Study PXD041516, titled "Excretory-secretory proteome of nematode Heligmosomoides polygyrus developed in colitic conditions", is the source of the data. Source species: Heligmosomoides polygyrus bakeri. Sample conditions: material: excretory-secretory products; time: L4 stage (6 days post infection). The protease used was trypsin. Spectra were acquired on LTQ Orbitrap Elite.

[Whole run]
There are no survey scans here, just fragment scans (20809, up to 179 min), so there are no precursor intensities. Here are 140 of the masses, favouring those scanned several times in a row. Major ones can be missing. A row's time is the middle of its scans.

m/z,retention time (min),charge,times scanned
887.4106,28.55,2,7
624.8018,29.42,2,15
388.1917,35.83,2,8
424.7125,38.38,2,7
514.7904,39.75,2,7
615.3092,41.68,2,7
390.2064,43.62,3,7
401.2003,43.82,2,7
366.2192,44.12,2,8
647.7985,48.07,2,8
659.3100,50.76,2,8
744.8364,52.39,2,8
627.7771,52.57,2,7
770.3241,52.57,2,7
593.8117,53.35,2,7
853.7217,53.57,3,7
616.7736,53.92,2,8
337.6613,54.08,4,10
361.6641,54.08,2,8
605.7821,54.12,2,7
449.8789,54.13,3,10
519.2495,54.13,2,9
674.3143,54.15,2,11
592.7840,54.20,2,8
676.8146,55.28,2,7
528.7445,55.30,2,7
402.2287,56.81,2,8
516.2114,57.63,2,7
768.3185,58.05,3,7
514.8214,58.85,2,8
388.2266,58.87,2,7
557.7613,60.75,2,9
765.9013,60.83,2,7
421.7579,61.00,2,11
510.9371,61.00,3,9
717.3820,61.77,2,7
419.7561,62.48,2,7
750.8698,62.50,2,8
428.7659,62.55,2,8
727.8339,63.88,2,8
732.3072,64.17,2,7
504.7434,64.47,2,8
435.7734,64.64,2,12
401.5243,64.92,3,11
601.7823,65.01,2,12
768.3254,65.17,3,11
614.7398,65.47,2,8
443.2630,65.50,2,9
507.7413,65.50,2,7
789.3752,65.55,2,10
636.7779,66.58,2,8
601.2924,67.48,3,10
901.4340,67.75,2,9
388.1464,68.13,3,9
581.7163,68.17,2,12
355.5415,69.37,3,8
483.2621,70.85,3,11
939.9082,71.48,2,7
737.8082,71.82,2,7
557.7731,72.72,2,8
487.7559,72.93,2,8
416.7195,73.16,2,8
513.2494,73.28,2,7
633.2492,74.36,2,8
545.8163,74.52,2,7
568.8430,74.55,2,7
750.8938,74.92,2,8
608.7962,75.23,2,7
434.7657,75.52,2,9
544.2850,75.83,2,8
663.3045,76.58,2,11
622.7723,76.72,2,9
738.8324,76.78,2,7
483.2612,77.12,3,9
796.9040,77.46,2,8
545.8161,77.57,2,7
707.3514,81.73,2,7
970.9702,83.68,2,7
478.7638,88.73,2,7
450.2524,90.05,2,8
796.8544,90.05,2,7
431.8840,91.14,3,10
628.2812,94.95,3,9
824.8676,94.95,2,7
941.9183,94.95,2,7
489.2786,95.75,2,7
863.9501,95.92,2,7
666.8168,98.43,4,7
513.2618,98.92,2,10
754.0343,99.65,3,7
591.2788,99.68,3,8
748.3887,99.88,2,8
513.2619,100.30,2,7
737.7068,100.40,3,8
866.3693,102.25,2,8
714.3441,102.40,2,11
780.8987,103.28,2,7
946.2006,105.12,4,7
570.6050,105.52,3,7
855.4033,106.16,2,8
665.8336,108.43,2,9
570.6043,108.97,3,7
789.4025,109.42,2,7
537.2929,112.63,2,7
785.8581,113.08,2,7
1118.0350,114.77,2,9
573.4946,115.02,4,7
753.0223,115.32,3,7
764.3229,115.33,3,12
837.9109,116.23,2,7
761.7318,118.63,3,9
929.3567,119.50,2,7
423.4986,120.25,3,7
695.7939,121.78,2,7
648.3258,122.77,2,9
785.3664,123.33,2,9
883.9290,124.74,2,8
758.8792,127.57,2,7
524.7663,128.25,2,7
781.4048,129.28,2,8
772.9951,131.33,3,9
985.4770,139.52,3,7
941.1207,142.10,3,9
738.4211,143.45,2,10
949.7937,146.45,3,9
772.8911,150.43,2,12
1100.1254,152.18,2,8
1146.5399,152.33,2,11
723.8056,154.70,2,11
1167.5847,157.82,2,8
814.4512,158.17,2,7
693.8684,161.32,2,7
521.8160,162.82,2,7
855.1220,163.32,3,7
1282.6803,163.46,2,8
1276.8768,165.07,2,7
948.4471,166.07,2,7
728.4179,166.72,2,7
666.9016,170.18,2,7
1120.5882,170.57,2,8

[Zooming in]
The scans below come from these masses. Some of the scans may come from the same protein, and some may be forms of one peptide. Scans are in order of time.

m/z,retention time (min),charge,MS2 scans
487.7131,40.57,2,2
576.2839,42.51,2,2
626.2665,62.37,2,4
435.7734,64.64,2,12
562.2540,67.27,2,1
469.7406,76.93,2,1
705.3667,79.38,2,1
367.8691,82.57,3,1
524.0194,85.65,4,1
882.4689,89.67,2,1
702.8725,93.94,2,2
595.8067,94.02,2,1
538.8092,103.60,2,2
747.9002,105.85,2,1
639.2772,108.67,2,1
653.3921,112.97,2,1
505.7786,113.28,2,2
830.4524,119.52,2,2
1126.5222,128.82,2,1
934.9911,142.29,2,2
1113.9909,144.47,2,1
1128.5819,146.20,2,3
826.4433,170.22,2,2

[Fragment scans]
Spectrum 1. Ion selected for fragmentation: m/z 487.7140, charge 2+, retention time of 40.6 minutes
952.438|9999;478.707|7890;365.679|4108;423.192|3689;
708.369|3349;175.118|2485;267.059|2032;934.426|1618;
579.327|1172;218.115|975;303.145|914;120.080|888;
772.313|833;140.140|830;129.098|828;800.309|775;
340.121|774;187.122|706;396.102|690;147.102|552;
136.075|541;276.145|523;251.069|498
Hits: unknown

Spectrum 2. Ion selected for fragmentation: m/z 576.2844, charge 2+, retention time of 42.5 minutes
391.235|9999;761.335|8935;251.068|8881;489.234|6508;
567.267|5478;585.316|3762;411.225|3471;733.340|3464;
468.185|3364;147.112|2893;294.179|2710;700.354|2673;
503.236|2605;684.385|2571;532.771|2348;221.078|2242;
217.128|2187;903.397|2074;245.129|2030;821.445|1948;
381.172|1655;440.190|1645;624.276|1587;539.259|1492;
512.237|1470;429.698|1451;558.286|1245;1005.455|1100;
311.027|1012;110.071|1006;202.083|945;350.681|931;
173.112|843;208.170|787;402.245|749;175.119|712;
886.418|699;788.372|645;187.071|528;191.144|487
Hits:
#1 SGGEHVGHPFK: 0.99
Protein: Sushi domain-containing protein (HPBE_LOCUS13571, A0A183FY74)
Peaks accounted for:
391.235|9999 "y3";761.335|8935 "b8";251.068|8881 "?";489.234|6508 "?";
567.267|5478 "?";585.316|3762 "y5";411.225|3471 "y7++";733.340|3464 "a8";
468.185|3364 "b5";147.112|2893 "y1";294.179|2710 "y2";700.354|2673 "?";
503.236|2605 "b10++";684.385|2571 "y6";532.771|2348 "y10++";221.078|2242 "?";
217.128|2187 "?";903.397|2074 "?";245.129|2030 "int. PF";821.445|1948 "y7";
381.172|1655 "b8++";440.190|1645 "a5";624.276|1587 "b7";539.259|1492 "?";
512.237|1470 "?";429.698|1451 "b9++";558.286|1245 "?";1005.455|1100 "b10";
311.027|1012 "?";110.071|1006 "Imm-H";202.083|945 "b3";350.681|931 "?";
173.112|843 "?";208.170|787 "?";402.245|749 "?";175.119|712 "?";
886.418|699 "?";788.372|645 "?";187.071|528 "int. GE";191.144|487 "?"

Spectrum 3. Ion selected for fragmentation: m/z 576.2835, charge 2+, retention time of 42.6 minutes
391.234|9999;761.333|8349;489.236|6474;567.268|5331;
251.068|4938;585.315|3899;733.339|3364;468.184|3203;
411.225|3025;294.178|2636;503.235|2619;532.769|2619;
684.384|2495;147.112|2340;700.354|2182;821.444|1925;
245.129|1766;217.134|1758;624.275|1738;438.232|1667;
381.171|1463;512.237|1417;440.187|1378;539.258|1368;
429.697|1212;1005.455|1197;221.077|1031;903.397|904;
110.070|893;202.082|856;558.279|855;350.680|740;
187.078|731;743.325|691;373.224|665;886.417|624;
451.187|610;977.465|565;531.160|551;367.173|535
The same precursor as scan 2 and at about the same time. Shared peaks include scan 2's y1, y2, y3, y5, y6, y7, y7++ and y10++.
Hits:
#1 SGGEHVGHPFK: 0.99
Protein: Sushi domain-containing protein (HPBE_LOCUS13571, A0A183FY74)
Peaks accounted for:
391.234|9999 "y3";761.333|8349 "b8";489.236|6474 "?";567.268|5331 "?";
251.068|4938 "?";585.315|3899 "y5";733.339|3364 "a8";468.184|3203 "b5";
411.225|3025 "y7++";294.178|2636 "y2";503.235|2619 "b10++";532.769|2619 "y10++";
684.384|2495 "y6";147.112|2340 "y1";700.354|2182 "?";821.444|1925 "y7";
245.129|1766 "int. PF";217.134|1758 "int. PF-CO";624.275|1738 "b7";438.232|1667 "?";
381.171|1463 "b8++";512.237|1417 "?";440.187|1378 "a5";539.258|1368 "?";
429.697|1212 "b9++";1005.455|1197 "b10";221.077|1031 "?";903.397|904 "?";
110.070|893 "Imm-H";202.082|856 "b3";558.279|855 "?";350.680|740 "?";
187.078|731 "?";743.325|691 "b8-H2O";373.224|665 "y3-H2O";886.417|624 "?";
451.187|610 "?";977.465|565 "a10";531.160|551 "?";367.173|535 "?"

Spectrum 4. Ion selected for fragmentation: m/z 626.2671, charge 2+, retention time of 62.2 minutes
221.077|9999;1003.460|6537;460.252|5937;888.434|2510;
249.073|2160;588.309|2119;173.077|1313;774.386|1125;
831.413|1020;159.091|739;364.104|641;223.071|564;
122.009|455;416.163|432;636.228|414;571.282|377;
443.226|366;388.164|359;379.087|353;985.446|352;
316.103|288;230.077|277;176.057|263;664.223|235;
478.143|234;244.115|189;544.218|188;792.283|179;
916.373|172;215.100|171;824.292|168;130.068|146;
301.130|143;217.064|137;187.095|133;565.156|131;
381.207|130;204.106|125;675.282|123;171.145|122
Hits:
#1 C[Methylthio]VDGGWQPTSR: 0.99
Protein: Sushi domain-containing protein (HPBE_LOCUS13571, A0A183FY74)
Peaks accounted for:
221.077|9999 "a2";1003.460|6537 "y9";460.252|5937 "y4";888.434|2510 "y8";
249.073|2160 "b2";588.309|2119 "y5";173.077|1313 "?";774.386|1125 "y6";
831.413|1020 "y7";159.091|739 "Imm-W";364.104|641 "b3";223.071|564 "?";
122.009|455 "a1";416.163|432 "?";636.228|414 "a6";571.282|377 "y5-NH3";
443.226|366 "y4-NH3";388.164|359 "?";379.087|353 "?";985.446|352 "y9-H2O";
316.103|288 "?";230.077|277 "int. DGG";176.057|263 "?";664.223|235 "b6";
478.143|234 "b5";244.115|189 "?";544.218|188 "?";792.283|179 "b7";
916.373|172 "?";215.100|171 "?";824.292|168 "?";130.068|146 "?";
301.130|143 "int. GGW";217.064|137 "?";187.095|133 "?";565.156|131 "?";
381.207|130 "?";204.106|125 "?";675.282|123 "?";171.145|122 "?"

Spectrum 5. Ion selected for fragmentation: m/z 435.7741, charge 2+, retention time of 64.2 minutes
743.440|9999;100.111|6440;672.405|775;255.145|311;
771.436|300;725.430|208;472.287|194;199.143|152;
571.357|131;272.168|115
Hits:
#1 AIITSLPR: 0.60
Protein: Secreted protein (HPBE_LOCUS11894, A0A183FUK6), if the peptide is right
Peaks accounted for:
743.440|9999 "?";100.111|6440 "?";672.405|775 "?";255.145|311 "y2-NH3";
771.436|300 "?";725.430|208 "?";472.287|194 "y4";199.143|152 "?";
571.357|131 "?";272.168|115 "y2"

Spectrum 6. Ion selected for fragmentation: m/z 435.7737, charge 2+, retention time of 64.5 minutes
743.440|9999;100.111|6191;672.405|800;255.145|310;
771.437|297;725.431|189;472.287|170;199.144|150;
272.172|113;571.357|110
Hits:
#1 AIITSLPR: 0.70
Protein: Secreted protein (HPBE_LOCUS11894, A0A183FUK6), if the peptide is right
Peaks accounted for:
743.440|9999 "?";100.111|6191 "?";672.405|800 "?";255.145|310 "y2-NH3";
771.437|297 "?";725.431|189 "?";472.287|170 "y4";199.144|150 "?";
272.172|113 "y2";571.357|110 "?"

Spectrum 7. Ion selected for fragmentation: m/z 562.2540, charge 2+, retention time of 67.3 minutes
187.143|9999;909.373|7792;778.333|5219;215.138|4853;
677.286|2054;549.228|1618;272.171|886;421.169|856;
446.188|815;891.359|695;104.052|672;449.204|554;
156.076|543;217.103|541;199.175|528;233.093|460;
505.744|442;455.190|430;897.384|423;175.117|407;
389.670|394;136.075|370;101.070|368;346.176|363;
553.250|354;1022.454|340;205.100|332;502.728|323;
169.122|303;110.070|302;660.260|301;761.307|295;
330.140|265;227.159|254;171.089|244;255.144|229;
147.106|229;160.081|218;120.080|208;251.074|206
Hits:
#1 TLMTQQC[Methylthio]PR: 0.99
Protein: ShKT domain-containing protein (A0A183GLI6)
Peaks accounted for:
187.143|9999 "a2";909.373|7792 "y7";778.333|5219 "y6";215.138|4853 "b2";
677.286|2054 "y5";549.228|1618 "y4";272.171|886 "y2";421.169|856 "y3";
446.188|815 "y7-H2O++";891.359|695 "y7-H2O";104.052|672 "Imm-M";449.204|554 "?";
156.076|543 "?";217.103|541 "?";199.175|528 "?";233.093|460 "int. MT";
505.744|442 "?";455.190|430 "y7++";897.384|423 "?";175.117|407 "y1";
389.670|394 "y6++";136.075|370 "?";101.070|368 "Imm-Q";346.176|363 "b3";
553.250|354 "prec-H2O++";1022.454|340 "y8";205.100|332 "int. MT-CO";502.728|323 "y8-H2O++";
169.122|303 "?";110.070|302 "?";660.260|301 "y5-NH3";761.307|295 "y6-NH3";
330.140|265 "?";227.159|254 "?";171.089|244 "?";255.144|229 "y2-NH3";
147.106|229 "?";160.081|218 "?";120.080|208 "?";251.074|206 "?"

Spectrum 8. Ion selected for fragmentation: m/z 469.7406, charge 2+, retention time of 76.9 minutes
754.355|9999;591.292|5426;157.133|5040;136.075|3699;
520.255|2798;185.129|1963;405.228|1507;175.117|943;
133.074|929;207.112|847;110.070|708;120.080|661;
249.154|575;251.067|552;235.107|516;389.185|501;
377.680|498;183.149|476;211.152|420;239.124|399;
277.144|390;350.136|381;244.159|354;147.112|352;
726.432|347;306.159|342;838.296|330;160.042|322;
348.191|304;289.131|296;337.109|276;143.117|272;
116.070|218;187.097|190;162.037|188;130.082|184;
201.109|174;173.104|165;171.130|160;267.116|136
Hits:
#1 ALYADVMR: 0.99
Protein: ShKT domain-containing protein (A0A183GLI6)
Peaks accounted for:
754.355|9999 "y6";591.292|5426 "y5";157.133|5040 "a2";136.075|3699 "Imm-Y";
520.255|2798 "y4";185.129|1963 "b2";405.228|1507 "y3";175.117|943 "y1";
133.074|929 "?";207.112|847 "int. YA-CO";110.070|708 "?";120.080|661 "?";
249.154|575 "?";251.067|552 "?";235.107|516 "int. YA";389.185|501 "?";
377.680|498 "y6++";183.149|476 "?";211.152|420 "?";239.124|399 "?";
277.144|390 "?";350.136|381 "int. YAD";244.159|354 "?";147.112|352 "?";
726.432|347 "?";306.159|342 "y2";838.296|330 "?";160.042|322 "?";
348.191|304 "b3";289.131|296 "y2-NH3";337.109|276 "?";143.117|272 "?";
116.070|218 "?";187.097|190 "?";162.037|188 "?";130.082|184 "?";
201.109|174 "?";173.104|165 "?";171.130|160 "?";267.116|136 "?"

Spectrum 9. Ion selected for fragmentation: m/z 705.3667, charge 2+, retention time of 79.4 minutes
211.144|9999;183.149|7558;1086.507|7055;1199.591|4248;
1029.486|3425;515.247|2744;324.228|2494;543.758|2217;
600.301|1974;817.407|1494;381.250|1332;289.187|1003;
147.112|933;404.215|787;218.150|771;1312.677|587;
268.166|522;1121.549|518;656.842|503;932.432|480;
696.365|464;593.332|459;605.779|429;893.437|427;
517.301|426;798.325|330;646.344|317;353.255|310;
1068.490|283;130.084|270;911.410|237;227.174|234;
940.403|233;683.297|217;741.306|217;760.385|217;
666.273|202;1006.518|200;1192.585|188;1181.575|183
Hits:
#1 PLLGPDGNEIDAAK: 0.99
Protein: Thioredoxin domain-containing protein (HPBE_LOCUS18691, A0A183G9Q9)
Peaks accounted for:
211.144|9999 "b2";183.149|7558 "a2";1086.507|7055 "y11";1199.591|4248 "y12";
1029.486|3425 "y10";515.247|2744 "y10++";324.228|2494 "b3";543.758|2217 "y11++";
600.301|1974 "y12++";817.407|1494 "y8";381.250|1332 "b4";289.187|1003 "y3";
147.112|933 "y1";404.215|787 "y4";218.150|771 "y2";1312.677|587 "y13";
268.166|522 "int. LGP";1121.549|518 "b11";656.842|503 "y13++";932.432|480 "y9";
696.365|464 "prec-H2O++";593.332|459 "b6";605.779|429 "?";893.437|427 "b9";
517.301|426 "y5";798.325|330 "?";646.344|317 "y6";353.255|310 "a4";
1068.490|283 "y11-H2O";130.084|270 "y1-NH3";911.410|237 "?";227.174|234 "int. LL";
940.403|233 "?";683.297|217 "?";741.306|217 "?";760.385|217 "y7";
666.273|202 "?";1006.518|200 "b10";1192.585|188 "b12";1181.575|183 "y12-H2O"

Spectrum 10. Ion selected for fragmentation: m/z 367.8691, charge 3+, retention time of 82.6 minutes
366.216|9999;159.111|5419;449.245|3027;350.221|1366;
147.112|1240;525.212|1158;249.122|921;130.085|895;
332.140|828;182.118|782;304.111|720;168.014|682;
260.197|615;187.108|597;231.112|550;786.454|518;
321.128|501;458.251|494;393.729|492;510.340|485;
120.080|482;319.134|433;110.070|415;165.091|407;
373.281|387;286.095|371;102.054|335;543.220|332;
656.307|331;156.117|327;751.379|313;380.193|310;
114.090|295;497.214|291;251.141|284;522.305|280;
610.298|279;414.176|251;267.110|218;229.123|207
Hits:
#1 SVEFEHIIK: 0.99
Protein: fumarate hydratase (HPBE_LOCUS767, A0A183F3M4)
Peaks accounted for:
366.216|9999 "?";159.111|5419 "a2";449.245|3027 "y7-H2O++";350.221|1366 "?";
147.112|1240 "y1";525.212|1158 "?";249.122|921 "?";130.085|895 "y1-NH3";
332.140|828 "?";182.118|782 "?";304.111|720 "?";168.014|682 "?";
260.197|615 "y2";187.108|597 "b2";231.112|550 "?";786.454|518 "y6";
321.128|501 "?";458.251|494 "y7++";393.729|492 "y6++";510.340|485 "y4";
120.080|482 "Imm-F";319.134|433 "?";110.070|415 "Imm-H";165.091|407 "?";
373.281|387 "y3";286.095|371 "?";102.054|335 "Imm-E";543.220|332 "int. EFEH";
656.307|331 "?";156.117|327 "?";751.379|313 "?";380.193|310 "int. EHI";
114.090|295 "?";497.214|291 "?";251.141|284 "?";522.305|280 "?";
610.298|279 "?";414.176|251 "int. FEH";267.110|218 "?";229.123|207 "?"

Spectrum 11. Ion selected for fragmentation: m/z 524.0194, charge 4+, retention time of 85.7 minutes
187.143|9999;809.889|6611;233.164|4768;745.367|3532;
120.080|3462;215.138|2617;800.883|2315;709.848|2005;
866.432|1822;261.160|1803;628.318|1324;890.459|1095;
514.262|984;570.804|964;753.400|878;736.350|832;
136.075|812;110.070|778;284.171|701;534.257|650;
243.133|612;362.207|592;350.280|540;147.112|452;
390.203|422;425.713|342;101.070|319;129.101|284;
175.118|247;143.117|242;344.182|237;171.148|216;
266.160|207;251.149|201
Hits:
#1 TIFLEAYDIHHGNGQLHK: 0.99
Protein: Spherulation-specific family 4 (HPBE_LOCUS22514, A0A183GIP3)
Peaks accounted for:
187.143|9999 "a2";809.889|6611 "y14++";233.164|4768 "int. IF-CO";745.367|3532 "y13++";
120.080|3462 "Imm-F";215.138|2617 "b2";800.883|2315 "y14-H2O++";709.848|2005 "y12++";
866.432|1822 "y15++";261.160|1803 "int. IF";628.318|1324 "y11++";890.459|1095 "y8";
514.262|984 "y9++";570.804|964 "y10++";753.400|878 "y7";736.350|832 "?";
136.075|812 "Imm-Y";110.070|778 "Imm-H";284.171|701 "y2";534.257|650 "?";
243.133|612 "int. LE";362.207|592 "b3";350.280|540 "?";147.112|452 "y1";
390.203|422 "int. FLE";425.713|342 "?";101.070|319 "Imm-Q";129.101|284 "y1-H2O";
175.118|247 "?";143.117|242 "?";344.182|237 "?";171.148|216 "?";
266.160|207 "y2-H2O";251.149|201 "int. IH"

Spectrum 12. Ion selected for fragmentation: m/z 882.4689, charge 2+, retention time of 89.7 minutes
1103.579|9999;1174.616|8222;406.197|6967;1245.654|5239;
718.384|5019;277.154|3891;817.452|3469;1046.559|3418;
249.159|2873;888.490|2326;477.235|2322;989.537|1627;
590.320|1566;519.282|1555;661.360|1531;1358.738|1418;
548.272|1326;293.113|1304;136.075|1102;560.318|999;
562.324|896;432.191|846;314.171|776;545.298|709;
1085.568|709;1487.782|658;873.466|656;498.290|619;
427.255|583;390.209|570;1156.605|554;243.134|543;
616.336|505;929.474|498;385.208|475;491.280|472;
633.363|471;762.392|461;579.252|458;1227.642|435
Hits:
#1 LYELAAGGTAVGTGLNTR: 0.99
Protein: fumarate hydratase (HPBE_LOCUS767, A0A183F3M4)
Peaks accounted for:
1103.579|9999 "b12";1174.616|8222 "y13";406.197|6967 "b3";1245.654|5239 "y14";
718.384|5019 "b7";277.154|3891 "b2";817.452|3469 "y8";1046.559|3418 "b11";
249.159|2873 "a2";888.490|2326 "y9";477.235|2322 "int. YELA";989.537|1627 "y10";
590.320|1566 "b5";519.282|1555 "b4";661.360|1531 "b6";1358.738|1418 "y15";
548.272|1326 "?";293.113|1304 "int. YE";136.075|1102 "Imm-Y";560.318|999 "y5";
562.324|896 "a5";432.191|846 "?";314.171|776 "int. ELA";545.298|709 "?";
1085.568|709 "b12-H2O";1487.782|658 "y16";873.466|656 "prec-H2O++";498.290|619 "?";
427.255|583 "?";390.209|570 "y3";1156.605|554 "y13-H2O";243.134|543 "int. EL";
616.336|505 "?";929.474|498 "b10-H2O";385.208|475 "int. ELAA";491.280|472 "?";
633.363|471 "a6";762.392|461 "?";579.252|458 "?";1227.642|435 "y14-H2O"

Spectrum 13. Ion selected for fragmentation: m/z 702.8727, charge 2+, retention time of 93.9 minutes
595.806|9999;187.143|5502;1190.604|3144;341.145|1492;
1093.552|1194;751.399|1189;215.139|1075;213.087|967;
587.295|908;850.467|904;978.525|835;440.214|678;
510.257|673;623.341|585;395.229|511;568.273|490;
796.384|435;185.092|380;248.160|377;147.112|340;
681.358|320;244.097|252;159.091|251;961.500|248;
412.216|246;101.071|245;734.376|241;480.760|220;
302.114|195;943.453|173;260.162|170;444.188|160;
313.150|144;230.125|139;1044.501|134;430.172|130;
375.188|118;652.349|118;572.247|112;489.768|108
Hits:
#1 TIPDQVQIDFTK: 0.99
Protein: SCP domain-containing protein (HPBE_LOCUS20700, A0A183GEE9)
Peaks accounted for:
595.806|9999 "y10++";187.143|5502 "a2";1190.604|3144 "y10";341.145|1492 "int. PDQ";
1093.552|1194 "y9";751.399|1189 "y6";215.139|1075 "b2";213.087|967 "int. PD";
587.295|908 "y10-NH3++";850.467|904 "y7";978.525|835 "y8";440.214|678 "int. PDQV";
510.257|673 "y4";623.341|585 "y5";395.229|511 "y3";568.273|490 "int. PDQVQ";
796.384|435 "?";185.092|380 "int. PD-CO";248.160|377 "y2";147.112|340 "y1";
681.358|320 "int. PDQVQI";244.097|252 "?";159.091|251 "?";961.500|248 "y8-NH3";
412.216|246 "?";101.071|245 "Imm-Q";734.376|241 "y6-NH3";480.760|220 "y8-H2O++";
302.114|195 "?";943.453|173 "?";260.162|170 "?";444.188|160 "?";
313.150|144 "?";230.125|139 "?";1044.501|134 "?";430.172|130 "?";
375.188|118 "?";652.349|118 "y11++";572.247|112 "?";489.768|108 "y8++"

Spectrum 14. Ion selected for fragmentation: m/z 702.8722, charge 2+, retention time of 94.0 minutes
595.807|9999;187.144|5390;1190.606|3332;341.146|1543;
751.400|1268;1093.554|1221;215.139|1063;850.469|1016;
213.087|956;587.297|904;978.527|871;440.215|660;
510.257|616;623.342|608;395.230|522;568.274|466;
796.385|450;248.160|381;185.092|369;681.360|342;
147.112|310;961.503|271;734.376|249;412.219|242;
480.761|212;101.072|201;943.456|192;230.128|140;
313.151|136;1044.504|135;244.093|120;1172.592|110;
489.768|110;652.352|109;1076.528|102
The same precursor as scan 13 and at about the same time. Shared peaks include that scan's y6, y7, y8, y8++, y9, y10, y10++ and y11++.
Hits:
#1 TIPDQVQIDFTK: 0.99
Protein: SCP domain-containing protein (HPBE_LOCUS20700, A0A183GEE9)
Peaks accounted for:
595.807|9999 "y10++";187.144|5390 "a2";1190.606|3332 "y10";341.146|1543 "int. PDQ";
751.400|1268 "y6";1093.554|1221 "y9";215.139|1063 "b2";850.469|1016 "y7";
213.087|956 "int. PD";587.297|904 "y10-NH3++";978.527|871 "y8";440.215|660 "int. PDQV";
510.257|616 "y4";623.342|608 "y5";395.230|522 "y3";568.274|466 "int. PDQVQ";
796.385|450 "?";248.160|381 "y2";185.092|369 "int. PD-CO";681.360|342 "int. PDQVQI";
147.112|310 "y1";961.503|271 "y8-NH3";734.376|249 "y6-NH3";412.219|242 "?";
480.761|212 "y8-H2O++";101.072|201 "Imm-Q";943.456|192 "?";230.128|140 "?";
313.151|136 "?";1044.504|135 "?";244.093|120 "int. DQ";1172.592|110 "y10-H2O";
489.768|110 "y8++";652.352|109 "y11++";1076.528|102 "y9-NH3"

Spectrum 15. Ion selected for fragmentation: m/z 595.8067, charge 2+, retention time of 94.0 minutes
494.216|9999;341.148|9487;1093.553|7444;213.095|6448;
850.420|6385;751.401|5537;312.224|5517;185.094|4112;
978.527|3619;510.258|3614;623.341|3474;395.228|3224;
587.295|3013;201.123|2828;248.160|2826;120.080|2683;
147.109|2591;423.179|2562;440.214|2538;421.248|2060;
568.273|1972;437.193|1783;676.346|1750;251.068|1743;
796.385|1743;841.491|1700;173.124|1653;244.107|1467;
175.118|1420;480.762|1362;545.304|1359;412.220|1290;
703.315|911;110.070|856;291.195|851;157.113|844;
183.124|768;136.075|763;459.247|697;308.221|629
Compared with scan 14, the neutral mass is about 214.13 Da lighter. Recurring here: that scan's y2, y3, y4, y5, y6, y8 and y9.
Hits:
#1 PDQVQIDFTK: 0.99
Protein: SCP domain-containing protein (HPBE_LOCUS20700, A0A183GEE9)
Peaks accounted for:
494.216|9999 "?";341.148|9487 "b3";1093.553|7444 "y9";213.095|6448 "?";
850.420|6385 "?";751.401|5537 "y6";312.224|5517 "?";185.094|4112 "a2";
978.527|3619 "y8";510.258|3614 "y4";623.341|3474 "y5";395.228|3224 "y3";
587.295|3013 "prec-NH3++";201.123|2828 "?";248.160|2826 "y2";120.080|2683 "Imm-F";
147.109|2591 "?";423.179|2562 "?";440.214|2538 "b4";421.248|2060 "?";
568.273|1972 "b5";437.193|1783 "?";676.346|1750 "?";251.068|1743 "?";
796.385|1743 "b7";841.491|1700 "?";173.124|1653 "?";244.107|1467 "?";
175.118|1420 "?";480.762|1362 "y8-H2O++";545.304|1359 "?";412.220|1290 "a4";
703.315|911 "?";110.070|856 "?";291.195|851 "?";157.113|844 "?";
183.124|768 "?";136.075|763 "?";459.247|697 "?";308.221|629 "?"

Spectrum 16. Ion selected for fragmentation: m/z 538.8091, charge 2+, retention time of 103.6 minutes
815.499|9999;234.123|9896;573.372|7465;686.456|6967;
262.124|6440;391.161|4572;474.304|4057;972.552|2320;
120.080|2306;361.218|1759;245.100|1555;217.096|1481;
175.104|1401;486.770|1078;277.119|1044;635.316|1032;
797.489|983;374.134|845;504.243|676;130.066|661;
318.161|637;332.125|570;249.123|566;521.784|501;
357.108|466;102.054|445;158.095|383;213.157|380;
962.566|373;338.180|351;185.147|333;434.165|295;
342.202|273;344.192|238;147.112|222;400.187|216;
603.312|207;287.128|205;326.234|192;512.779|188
Hits:
#1 NFEIVLVSR: 0.99
Protein: Thioredoxin domain-containing protein (HPBE_LOCUS18691, A0A183G9Q9)
Peaks accounted for:
815.499|9999 "y7";234.123|9896 "a2";573.372|7465 "y5";686.456|6967 "y6";
262.124|6440 "?";391.161|4572 "b3";474.304|4057 "y4";972.552|2320 "?";
120.080|2306 "Imm-F";361.218|1759 "y3";245.100|1555 "?";217.096|1481 "?";
175.104|1401 "?";486.770|1078 "?";277.119|1044 "int. FE";635.316|1032 "?";
797.489|983 "y7-H2O";374.134|845 "b3-NH3";504.243|676 "b4";130.066|661 "?";
318.161|637 "?";332.125|570 "?";249.123|566 "int. FE-CO";521.784|501 "?";
357.108|466 "?";102.054|445 "Imm-E";158.095|383 "y1-NH3";213.157|380 "?";
962.566|373 "y8";338.180|351 "?";185.147|333 "?";434.165|295 "?";
342.202|273 "int. EIV";344.192|238 "y3-NH3";147.112|222 "?";400.187|216 "?";
603.312|207 "b5";287.128|205 "?";326.234|192 "?";512.779|188 "?"

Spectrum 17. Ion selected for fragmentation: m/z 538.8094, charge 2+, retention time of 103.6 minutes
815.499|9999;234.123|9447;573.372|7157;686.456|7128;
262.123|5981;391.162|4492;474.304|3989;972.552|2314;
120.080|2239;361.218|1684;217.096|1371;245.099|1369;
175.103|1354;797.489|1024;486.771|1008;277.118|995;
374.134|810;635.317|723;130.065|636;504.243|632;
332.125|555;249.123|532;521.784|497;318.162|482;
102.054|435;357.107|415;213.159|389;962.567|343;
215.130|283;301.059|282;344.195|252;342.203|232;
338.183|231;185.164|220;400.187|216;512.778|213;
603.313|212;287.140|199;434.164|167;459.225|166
Same precursor as scan 16 and at about the same time. Recurring here: scan 16's b4, b5, y3, y4, y5, y6, y7 and y8.
Hits:
#1 NFEIVLVSR: 0.99
Protein: Thioredoxin domain-containing protein (HPBE_LOCUS18691, A0A183G9Q9)
Peaks accounted for:
815.499|9999 "y7";234.123|9447 "a2";573.372|7157 "y5";686.456|7128 "y6";
262.123|5981 "?";391.162|4492 "b3";474.304|3989 "y4";972.552|2314 "?";
120.080|2239 "Imm-F";361.218|1684 "y3";217.096|1371 "?";245.099|1369 "?";
175.103|1354 "?";797.489|1024 "y7-H2O";486.771|1008 "?";277.118|995 "int. FE";
374.134|810 "b3-NH3";635.317|723 "?";130.065|636 "?";504.243|632 "b4";
332.125|555 "?";249.123|532 "int. FE-CO";521.784|497 "?";318.162|482 "?";
102.054|435 "Imm-E";357.107|415 "?";213.159|389 "int. IV";962.567|343 "y8";
215.130|283 "?";301.059|282 "?";344.195|252 "y3-NH3";342.203|232 "int. EIV";
338.183|231 "?";185.164|220 "int. IV-CO";400.187|216 "?";512.778|213 "?";
603.313|212 "b5";287.140|199 "?";434.164|167 "?";459.225|166 "?"

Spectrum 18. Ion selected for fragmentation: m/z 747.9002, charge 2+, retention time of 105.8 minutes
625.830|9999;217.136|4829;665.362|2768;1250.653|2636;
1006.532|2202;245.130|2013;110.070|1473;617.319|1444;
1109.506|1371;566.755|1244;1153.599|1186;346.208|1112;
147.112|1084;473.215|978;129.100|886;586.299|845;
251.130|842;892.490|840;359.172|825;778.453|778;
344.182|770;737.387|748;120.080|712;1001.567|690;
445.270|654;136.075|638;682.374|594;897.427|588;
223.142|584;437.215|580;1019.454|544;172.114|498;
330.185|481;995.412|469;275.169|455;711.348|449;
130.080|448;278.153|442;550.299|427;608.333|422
Hits:
#1 MLPFNNIGYVAQK: 0.90
Protein: SCP domain-containing protein (HPBE_LOCUS20700, A0A183GEE9)
Peaks accounted for:
625.830|9999 "y11++";217.136|4829 "a2";665.362|2768 "y6";1250.653|2636 "y11";
1006.532|2202 "y9";245.130|2013 "b2";110.070|1473 "?";617.319|1444 "y11-NH3++";
1109.506|1371 "?";566.755|1244 "?";1153.599|1186 "y10";346.208|1112 "y3";
147.112|1084 "y1";473.215|978 "int. PFNN";129.100|886 "?";586.299|845 "int. PFNNI";
251.130|842 "?";892.490|840 "y8";359.172|825 "int. PFN";778.453|778 "y7";
344.182|770 "?";737.387|748 "?";120.080|712 "Imm-F";1001.567|690 "?";
445.270|654 "?";136.075|638 "Imm-Y";682.374|594 "y12++";897.427|588 "?";
223.142|584 "?";437.215|580 "?";1019.454|544 "?";172.114|498 "?";
330.185|481 "?";995.412|469 "?";275.169|455 "y2";711.348|449 "?";
130.080|448 "?";278.153|442 "?";550.299|427 "?";608.333|422 "y5"

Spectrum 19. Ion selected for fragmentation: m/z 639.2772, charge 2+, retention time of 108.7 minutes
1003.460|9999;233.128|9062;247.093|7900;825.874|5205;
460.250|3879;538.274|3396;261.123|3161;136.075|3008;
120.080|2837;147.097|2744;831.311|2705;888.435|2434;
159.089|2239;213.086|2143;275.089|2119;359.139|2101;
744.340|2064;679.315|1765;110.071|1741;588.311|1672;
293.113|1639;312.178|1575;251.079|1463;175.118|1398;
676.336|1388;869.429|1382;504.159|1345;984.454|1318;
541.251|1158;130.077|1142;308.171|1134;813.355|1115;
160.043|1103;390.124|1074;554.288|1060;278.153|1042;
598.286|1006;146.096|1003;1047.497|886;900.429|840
Against scan 4, the neutral mass is about 26.02 Da heavier. Shared peaks include that scan's y4, y5, y8 and y9. Moved by the same mass: scan 4's b2 to 275.089, b5 to 504.159.
Hits:
#1 [Delta:H(2)C(2)]-C[Methylthio]VDGGWQPTSR: 0.85
Protein: Sushi domain-containing protein (HPBE_LOCUS13571, A0A183FY74)
Peaks accounted for:
1003.460|9999 "y9";233.128|9062 "?";247.093|7900 "a2";825.874|5205 "?";
460.250|3879 "y4";538.274|3396 "?";261.123|3161 "?";136.075|3008 "?";
120.080|2837 "?";147.097|2744 "?";831.311|2705 "?";888.435|2434 "y8";
159.089|2239 "?";213.086|2143 "?";275.089|2119 "b2";359.139|2101 "?";
744.340|2064 "?";679.315|1765 "?";110.071|1741 "?";588.311|1672 "y5";
293.113|1639 "?";312.178|1575 "?";251.079|1463 "?";175.118|1398 "y1";
676.336|1388 "?";869.429|1382 "?";504.159|1345 "b5";984.454|1318 "?";
541.251|1158 "?";130.077|1142 "?";308.171|1134 "?";813.355|1115 "?";
160.043|1103 "?";390.124|1074 "?";554.288|1060 "?";278.153|1042 "?";
598.286|1006 "?";146.096|1003 "?";1047.497|886 "?";900.429|840 "?"

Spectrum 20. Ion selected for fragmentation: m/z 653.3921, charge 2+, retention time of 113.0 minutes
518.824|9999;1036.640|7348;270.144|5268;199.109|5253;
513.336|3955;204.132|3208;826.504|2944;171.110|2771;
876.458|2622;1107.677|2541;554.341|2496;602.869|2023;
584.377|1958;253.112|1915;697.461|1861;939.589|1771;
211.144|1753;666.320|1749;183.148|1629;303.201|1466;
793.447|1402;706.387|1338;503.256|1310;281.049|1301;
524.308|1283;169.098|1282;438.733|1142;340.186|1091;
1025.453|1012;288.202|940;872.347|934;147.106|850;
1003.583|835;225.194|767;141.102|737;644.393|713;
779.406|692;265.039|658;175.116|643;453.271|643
Hits:
#1 TPAPLELAPLVGK: 0.99
Protein: NPL domain-containing protein (HPBE_LOCUS4923, A0A183FES9)
Peaks accounted for:
518.824|9999 "y10++";1036.640|7348 "y10";270.144|5268 "b3";199.109|5253 "b2";
513.336|3955 "y5";204.132|3208 "y2";826.504|2944 "y8";171.110|2771 "a2";
876.458|2622 "?";1107.677|2541 "y11";554.341|2496 "y11++";602.869|2023 "y12++";
584.377|1958 "y6";253.112|1915 "?";697.461|1861 "y7";939.589|1771 "y9";
211.144|1753 "int. PL";666.320|1749 "?";183.148|1629 "int. PL-CO";303.201|1466 "y3";
793.447|1402 "b8";706.387|1338 "?";503.256|1310 "?";281.049|1301 "?";
524.308|1283 "int. PLELA";169.098|1282 "int. PA";438.733|1142 "?";340.186|1091 "int. PLE";
1025.453|1012 "?";288.202|940 "?";872.347|934 "?";147.106|850 "?";
1003.583|835 "b10";225.194|767 "?";141.102|737 "int. PA-CO";644.393|713 "prec-H2O++";
779.406|692 "?";265.039|658 "?";175.116|643 "?";453.271|643 "int. PLEL"

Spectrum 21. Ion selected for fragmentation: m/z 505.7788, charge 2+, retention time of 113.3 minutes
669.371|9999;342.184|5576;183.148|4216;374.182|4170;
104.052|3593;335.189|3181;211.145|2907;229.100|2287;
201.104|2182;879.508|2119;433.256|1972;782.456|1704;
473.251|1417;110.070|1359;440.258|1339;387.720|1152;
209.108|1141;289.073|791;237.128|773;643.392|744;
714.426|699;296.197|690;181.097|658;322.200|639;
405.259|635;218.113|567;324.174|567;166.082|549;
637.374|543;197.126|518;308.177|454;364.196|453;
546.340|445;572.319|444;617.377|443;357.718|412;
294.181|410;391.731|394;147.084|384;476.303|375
Hits:
#1 MPLPVVHAF: 0.99
Protein: fumarate hydratase (HPBE_LOCUS767, A0A183F3M4)
Peaks accounted for:
669.371|9999 "y6";342.184|5576 "b3";183.148|4216 "int. PL-CO";374.182|4170 "y3";
104.052|3593 "Imm-M";335.189|3181 "y6++";211.145|2907 "int. PL";229.100|2287 "b2";
201.104|2182 "a2";879.508|2119 "y8";433.256|1972 "int. PVVH";782.456|1704 "y7";
473.251|1417 "y4";110.070|1359 "Imm-H";440.258|1339 "y8++";387.720|1152 "b7++";
209.108|1141 "?";289.073|791 "?";237.128|773 "?";643.392|744 "int. PLPVVH";
714.426|699 "?";296.197|690 "int. PVV";181.097|658 "?";322.200|639 "?";
405.259|635 "?";218.113|567 "?";324.174|567 "b3-H2O";166.082|549 "?";
637.374|543 "b6";197.126|518 "int. PV";308.177|454 "?";364.196|453 "?";
546.340|445 "?";572.319|444 "y5";617.377|443 "?";357.718|412 "?";
294.181|410 "?";391.731|394 "y7++";147.084|384 "?";476.303|375 "?"

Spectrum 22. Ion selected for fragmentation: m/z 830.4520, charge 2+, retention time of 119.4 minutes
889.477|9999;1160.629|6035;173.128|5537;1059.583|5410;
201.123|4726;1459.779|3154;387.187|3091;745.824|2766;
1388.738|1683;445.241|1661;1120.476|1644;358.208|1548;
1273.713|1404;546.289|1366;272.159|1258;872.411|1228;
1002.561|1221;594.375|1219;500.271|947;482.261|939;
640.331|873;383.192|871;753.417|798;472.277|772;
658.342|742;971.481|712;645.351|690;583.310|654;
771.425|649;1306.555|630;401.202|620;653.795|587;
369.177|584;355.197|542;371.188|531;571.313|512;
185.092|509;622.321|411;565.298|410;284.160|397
Hits:
#1 TVADLTGLPFVTSPNK: 0.99
Protein: fumarate hydratase (HPBE_LOCUS767, A0A183F3M4)
Peaks accounted for:
889.477|9999 "y8";1160.629|6035 "y11";173.128|5537 "a2";1059.583|5410 "y10";
201.123|4726 "b2";1459.779|3154 "y14";387.187|3091 "b4";745.824|2766 "?";
1388.738|1683 "y13";445.241|1661 "y4";1120.476|1644 "?";358.208|1548 "y3";
1273.713|1404 "y12";546.289|1366 "y5";272.159|1258 "b3";872.411|1228 "?";
1002.561|1221 "y9";594.375|1219 "?";500.271|947 "b5";482.261|939 "b5-H2O";
640.331|873 "b7-H2O";383.192|871 "?";753.417|798 "b8-H2O";472.277|772 "a5";
658.342|742 "b7";971.481|712 "?";645.351|690 "y6";583.310|654 "b6-H2O";
771.425|649 "b8";1306.555|630 "?";401.202|620 "int. ADLT";653.795|587 "?";
369.177|584 "b4-H2O";355.197|542 "?";371.188|531 "?";571.313|512 "?";
185.092|509 "int. SP";622.321|411 "?";565.298|410 "?";284.160|397 "?"

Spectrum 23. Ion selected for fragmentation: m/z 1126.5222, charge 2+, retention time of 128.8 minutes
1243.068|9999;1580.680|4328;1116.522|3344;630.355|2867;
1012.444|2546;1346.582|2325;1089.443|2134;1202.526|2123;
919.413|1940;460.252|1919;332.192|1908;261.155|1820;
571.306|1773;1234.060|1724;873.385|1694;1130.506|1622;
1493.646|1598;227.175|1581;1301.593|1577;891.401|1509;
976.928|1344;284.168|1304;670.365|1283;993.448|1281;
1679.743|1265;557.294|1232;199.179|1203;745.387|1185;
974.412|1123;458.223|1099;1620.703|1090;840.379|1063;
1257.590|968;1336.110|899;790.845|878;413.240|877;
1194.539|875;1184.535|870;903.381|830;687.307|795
Hits:
#1 LLADSAVSFSEHC[Methylthio]VDGIQANK with an M+2 precursor: 0.90
Protein: fumarate hydratase (HPBE_LOCUS767, A0A183F3M4)
Peaks accounted for:
1243.068|9999 "?";1580.680|4328 "y14";1116.522|3344 "prec-H2O++";630.355|2867 "y6";
1012.444|2546 "y19++";1346.582|2325 "y12";1089.443|2134 "?";1202.526|2123 "?";
919.413|1940 "y17++";460.252|1919 "y4";332.192|1908 "y3";261.155|1820 "y2";
571.306|1773 "b6";1234.060|1724 "?";873.385|1694 "?";1130.506|1622 "y10";
1493.646|1598 "y13";227.175|1581 "b2";1301.593|1577 "?";891.401|1509 "?";
976.928|1344 "y18++";284.168|1304 "?";670.365|1283 "?";993.448|1281 "y9";
1679.743|1265 "y15";557.294|1232 "?";199.179|1203 "a2";745.387|1185 "y7";
974.412|1123 "?";458.223|1099 "?";1620.703|1090 "b15";840.379|1063 "y15++";
1257.590|968 "?";1336.110|899 "?";790.845|878 "y14++";413.240|877 "b4";
1194.539|875 "?";1184.535|870 "?";903.381|830 "?";687.307|795 "?"

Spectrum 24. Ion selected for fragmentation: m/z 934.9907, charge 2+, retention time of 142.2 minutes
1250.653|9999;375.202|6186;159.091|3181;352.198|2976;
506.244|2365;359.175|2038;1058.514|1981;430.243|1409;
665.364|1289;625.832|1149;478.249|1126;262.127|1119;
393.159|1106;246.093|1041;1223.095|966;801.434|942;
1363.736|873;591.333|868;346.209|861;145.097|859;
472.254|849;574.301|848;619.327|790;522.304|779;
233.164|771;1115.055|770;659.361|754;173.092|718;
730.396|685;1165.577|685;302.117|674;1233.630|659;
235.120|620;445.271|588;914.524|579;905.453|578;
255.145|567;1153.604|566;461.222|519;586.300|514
Compared with scan 18, the neutral mass is about 374.18 Da heavier. Recurring here: scan 18's y3, y6, y10, y11 and y11++.
Hits:
#1 LFNMLPFNNIGYVAQK: 0.90
Protein: SCP domain-containing protein (HPBE_LOCUS20700, A0A183GEE9)
Peaks accounted for:
1250.653|9999 "y11";375.202|6186 "b3";159.091|3181 "?";352.198|2976 "?";
506.244|2365 "b4";359.175|2038 "int. NML";1058.514|1981 "?";430.243|1409 "?";
665.364|1289 "y6";625.832|1149 "y11++";478.249|1126 "a4";262.127|1119 "?";
393.159|1106 "int. FNM";246.093|1041 "int. NM";1223.095|966 "?";801.434|942 "?";
1363.736|873 "y12";591.333|868 "a5";346.209|861 "y3";145.097|859 "?";
472.254|849 "int. LPFN";574.301|848 "?";619.327|790 "b5";522.304|779 "?";
233.164|771 "a2";1115.055|770 "?";659.361|754 "?";173.092|718 "?";
730.396|685 "?";1165.577|685 "?";302.117|674 "?";1233.630|659 "y11-NH3";
235.120|620 "?";445.271|588 "?";914.524|579 "?";905.453|578 "?";
255.145|567 "?";1153.604|566 "y10";461.222|519 "?";586.300|514 "int. PFNNI"

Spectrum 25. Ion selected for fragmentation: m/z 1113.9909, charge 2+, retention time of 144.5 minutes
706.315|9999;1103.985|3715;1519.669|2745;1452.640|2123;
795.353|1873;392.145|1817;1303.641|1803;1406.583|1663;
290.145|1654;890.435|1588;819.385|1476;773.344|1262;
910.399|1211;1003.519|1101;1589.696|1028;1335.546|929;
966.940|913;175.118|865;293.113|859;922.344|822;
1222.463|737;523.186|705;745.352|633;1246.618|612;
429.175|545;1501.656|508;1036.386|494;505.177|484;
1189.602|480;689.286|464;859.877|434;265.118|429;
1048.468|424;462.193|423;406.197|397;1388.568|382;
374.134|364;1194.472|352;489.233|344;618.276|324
Hits:
#1 EYLTEHC[Methylthio]GGWLAIPFGDDR with an M+2 precursor: 0.99
Protein: Thioredoxin domain-containing protein (HPBE_LOCUS18691, A0A183G9Q9)
Peaks accounted for:
706.315|9999 "y6";1103.985|3715 "prec-H2O++";1519.669|2745 "b13";1452.640|2123 "y13";
795.353|1873 "y14++";392.145|1817 "?";1303.641|1803 "y12";1406.583|1663 "b12";
290.145|1654 "y2";890.435|1588 "y8";819.385|1476 "?";773.344|1262 "b6";
910.399|1211 "y16++";1003.519|1101 "y9";1589.696|1028 "y14";1335.546|929 "b11";
966.940|913 "y17++";175.118|865 "y1";293.113|859 "b2";922.344|822 "b7";
1222.463|737 "b10";523.186|705 "?";745.352|633 "a6";1246.618|612 "y11";
429.175|545 "?";1501.656|508 "b13-H2O";1036.386|494 "b9";505.177|484 "?";
1189.602|480 "y10";689.286|464 "y6-NH3";859.877|434 "y15++";265.118|429 "a2";
1048.468|424 "y18++";462.193|423 "y4";406.197|397 "b3";1388.568|382 "b12-H2O";
374.134|364 "?";1194.472|352 "a10";489.233|344 "b4-H2O";618.276|324 "b5-H2O"

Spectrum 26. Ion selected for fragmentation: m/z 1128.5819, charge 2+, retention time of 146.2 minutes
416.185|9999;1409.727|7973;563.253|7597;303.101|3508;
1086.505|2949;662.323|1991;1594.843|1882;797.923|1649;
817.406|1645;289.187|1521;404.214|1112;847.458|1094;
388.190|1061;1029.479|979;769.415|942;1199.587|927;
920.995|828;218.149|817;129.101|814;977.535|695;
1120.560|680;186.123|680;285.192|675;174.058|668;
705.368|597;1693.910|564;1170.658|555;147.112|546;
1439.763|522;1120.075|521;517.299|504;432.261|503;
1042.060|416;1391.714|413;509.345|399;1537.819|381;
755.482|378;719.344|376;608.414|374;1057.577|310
Against scan 9, the neutral mass is about 846.43 Da heavier. Recurring here: scan 9's y2, y3, y4, y5, y8, y10, y11 and y12. Shifted by that mass: that scan's b2 to 1057.577 (b9 here), b3 to 1170.658 (b10 here), b6 to 1439.763 (b13 here).
Hits:
#1 [Acetyl]-MELFVGKPLLGPDGNEIDAAK: 0.99
Protein: Thioredoxin domain-containing protein (HPBE_LOCUS18691, A0A183G9Q9)
Peaks accounted for:
416.185|9999 "b3";1409.727|7973 "y14";563.253|7597 "b4";303.101|3508 "b2";
1086.505|2949 "y11";662.323|1991 "b5";1594.843|1882 "y16";797.923|1649 "y16++";
817.406|1645 "y8";289.187|1521 "y3";404.214|1112 "y4";847.458|1094 "y17++";
388.190|1061 "a3";1029.479|979 "y10";769.415|942 "y15++";1199.587|927 "y12";
920.995|828 "y18++";218.149|817 "y2";129.101|814 "y1-H2O";977.535|695 "y19++";
1120.560|680 "?";186.123|680 "int. GK";285.192|675 "int. VGK";174.058|668 "b1";
705.368|597 "y14++";1693.910|564 "y17";1170.658|555 "b10";147.112|546 "y1";
1439.763|522 "b13";1120.075|521 "prec-NH3++";517.299|504 "y5";432.261|503 "int. FVGK";
1042.060|416 "y20++";1391.714|413 "y14-H2O";509.345|399 "?";1537.819|381 "y15";
755.482|378 "?";719.344|376 "b6";608.414|374 "?";1057.577|310 "b9"

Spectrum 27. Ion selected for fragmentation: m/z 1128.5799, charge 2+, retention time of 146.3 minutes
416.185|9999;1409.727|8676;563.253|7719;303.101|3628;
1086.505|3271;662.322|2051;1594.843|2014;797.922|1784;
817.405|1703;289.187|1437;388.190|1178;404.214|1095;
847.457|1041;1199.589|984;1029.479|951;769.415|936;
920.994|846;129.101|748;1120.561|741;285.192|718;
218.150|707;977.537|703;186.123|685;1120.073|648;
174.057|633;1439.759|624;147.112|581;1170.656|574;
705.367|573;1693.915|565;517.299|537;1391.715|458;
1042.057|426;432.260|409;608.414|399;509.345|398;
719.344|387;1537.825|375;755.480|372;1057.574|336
Same precursor as scan 26 and at about the same time. Recurring here: scan 26's y15++, y16, y16++, y17, y17++, y18++, y19++ and y20++.
Hits:
#1 [Acetyl]-MELFVGKPLLGPDGNEIDAAK: 0.99
Protein: Thioredoxin domain-containing protein (HPBE_LOCUS18691, A0A183G9Q9)
Peaks accounted for:
416.185|9999 "b3";1409.727|8676 "y14";563.253|7719 "b4";303.101|3628 "b2";
1086.505|3271 "y11";662.322|2051 "b5";1594.843|2014 "y16";797.922|1784 "y16++";
817.405|1703 "y8";289.187|1437 "y3";388.190|1178 "a3";404.214|1095 "y4";
847.457|1041 "y17++";1199.589|984 "y12";1029.479|951 "y10";769.415|936 "y15++";
920.994|846 "y18++";129.101|748 "y1-H2O";1120.561|741 "?";285.192|718 "int. VGK";
218.150|707 "y2";977.537|703 "y19++";186.123|685 "int. GK";1120.073|648 "prec-NH3++";
174.057|633 "b1";1439.759|624 "b13";147.112|581 "y1";1170.656|574 "b10";
705.367|573 "y14++";1693.915|565 "y17";517.299|537 "y5";1391.715|458 "y14-H2O";
1042.057|426 "y20++";432.260|409 "int. FVGK";608.414|399 "?";509.345|398 "?";
719.344|387 "b6";1537.825|375 "y15";755.480|372 "?";1057.574|336 "b9"

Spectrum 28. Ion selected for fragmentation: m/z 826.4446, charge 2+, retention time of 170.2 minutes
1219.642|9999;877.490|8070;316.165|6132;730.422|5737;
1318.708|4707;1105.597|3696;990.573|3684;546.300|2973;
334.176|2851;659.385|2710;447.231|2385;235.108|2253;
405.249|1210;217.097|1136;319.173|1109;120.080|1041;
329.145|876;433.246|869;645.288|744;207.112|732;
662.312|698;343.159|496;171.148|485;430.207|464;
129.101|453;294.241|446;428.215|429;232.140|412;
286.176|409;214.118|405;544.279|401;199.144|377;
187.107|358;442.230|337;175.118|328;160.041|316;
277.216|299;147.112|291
Hits:
#1 FSVVNDLFALVQSGR: 0.99
Protein: Puromycin-sensitive aminopeptidase (HPBE_LOCUS21471, A0A183GG91)
Peaks accounted for:
1219.642|9999 "y11";877.490|8070 "y8";316.165|6132 "b3-H2O";730.422|5737 "y7";
1318.708|4707 "y12";1105.597|3696 "y10";990.573|3684 "y9";546.300|2973 "y5";
334.176|2851 "b3";659.385|2710 "y6";447.231|2385 "y4";235.108|2253 "b2";
405.249|1210 "a4";217.097|1136 "b2-H2O";319.173|1109 "y3";120.080|1041 "Imm-F";
329.145|876 "int. VND";433.246|869 "b4";645.288|744 "b6-NH3";207.112|732 "a2";
662.312|698 "b6";343.159|496 "int. NDL";171.148|485 "int. VV-CO";430.207|464 "y4-NH3";
129.101|453 "?";294.241|446 "?";428.215|429 "int. VVND";232.140|412 "y2";
286.176|409 "int. SVV";214.118|405 "int. VN";544.279|401 "?";199.144|377 "int. VV";
187.107|358 "int. SV";442.230|337 "int. VNDL";175.118|328 "y1";160.041|316 "?";
277.216|299 "?";147.112|291 "?"

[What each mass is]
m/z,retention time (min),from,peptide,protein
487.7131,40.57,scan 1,unknown,-
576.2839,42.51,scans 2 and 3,SGGEHVGHPFK,Sushi domain-containing protein (A0A183FY74)
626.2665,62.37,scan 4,C[Methylthio]VDGGWQPTSR,Sushi domain-containing protein (A0A183FY74)
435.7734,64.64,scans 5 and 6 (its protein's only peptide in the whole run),AIITSLPR (uncertain),"Secreted protein (A0A183FUK6), if the peptide is right (rests on one peptide)"
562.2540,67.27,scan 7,TLMTQQC[Methylthio]PR,ShKT domain-containing protein (A0A183GLI6)
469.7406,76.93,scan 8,ALYADVMR,ShKT domain-containing protein (A0A183GLI6)
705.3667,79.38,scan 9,PLLGPDGNEIDAAK,Thioredoxin domain-containing protein (A0A183G9Q9)
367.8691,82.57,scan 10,SVEFEHIIK,fumarate hydratase (A0A183F3M4)
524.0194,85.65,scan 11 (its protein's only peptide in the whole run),TIFLEAYDIHHGNGQLHK,Spherulation-specific family 4 (A0A183GIP3) (rests on one peptide)
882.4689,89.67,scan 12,LYELAAGGTAVGTGLNTR,fumarate hydratase (A0A183F3M4)
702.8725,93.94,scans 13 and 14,TIPDQVQIDFTK,SCP domain-containing protein (A0A183GEE9)
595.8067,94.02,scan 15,PDQVQIDFTK,SCP domain-containing protein (A0A183GEE9)
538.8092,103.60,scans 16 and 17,NFEIVLVSR,Thioredoxin domain-containing protein (A0A183G9Q9)
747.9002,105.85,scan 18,MLPFNNIGYVAQK,SCP domain-containing protein (A0A183GEE9)
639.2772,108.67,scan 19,[Delta:H(2)C(2)]-C[Methylthio]VDGGWQPTSR,Sushi domain-containing protein (A0A183FY74)
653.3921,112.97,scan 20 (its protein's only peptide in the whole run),TPAPLELAPLVGK,NPL domain-containing protein (A0A183FES9) (rests on one peptide)
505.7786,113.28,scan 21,MPLPVVHAF,fumarate hydratase (A0A183F3M4)
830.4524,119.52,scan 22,TVADLTGLPFVTSPNK,fumarate hydratase (A0A183F3M4)
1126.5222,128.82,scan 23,LLADSAVSFSEHC[Methylthio]VDGIQANK with an M+2 precursor,fumarate hydratase (A0A183F3M4)
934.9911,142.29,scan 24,LFNMLPFNNIGYVAQK,SCP domain-containing protein (A0A183GEE9)
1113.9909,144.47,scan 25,EYLTEHC[Methylthio]GGWLAIPFGDDR with an M+2 precursor,Thioredoxin domain-containing protein (A0A183G9Q9)
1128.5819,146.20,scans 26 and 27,[Acetyl]-MELFVGKPLLGPDGNEIDAAK,Thioredoxin domain-containing protein (A0A183G9Q9)
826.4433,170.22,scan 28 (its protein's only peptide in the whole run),FSVVNDLFALVQSGR,Puromycin-sensitive aminopeptidase (A0A183GG91) (rests on one peptide)

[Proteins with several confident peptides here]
- Scans 2, 3, 4 and 19: 2 peptides of Sushi domain-containing protein (HPBE_LOCUS13571, A0A183FY74). These scans cover residues 123-144 of its 150 residues.
- Scans 7 and 8: 2 peptides of ShKT domain-containing protein (A0A183GLI6). These scans cover residues 5-12 and 65-73 of its 78 residues.
- Scans 9, 16, 17, 25, 26 and 27: 4 peptides of Thioredoxin domain-containing protein (HPBE_LOCUS18691, A0A183G9Q9). These scans cover residues 1-21, 60-68 and 77-95 of its 97 residues.
- Scans 10, 12, 21, 22 and 23: 5 peptides of fumarate hydratase (HPBE_LOCUS767, A0A183F3M4). These scans cover residues 58-66, 192-200, 239-256, 266-281 and 392-412 of its 470 residues.
- Scans 13, 14, 15, 18 and 24: 4 peptides of SCP domain-containing protein (HPBE_LOCUS20700, A0A183GEE9). These scans cover residues 92-107 and 159-170 of its 171 residues.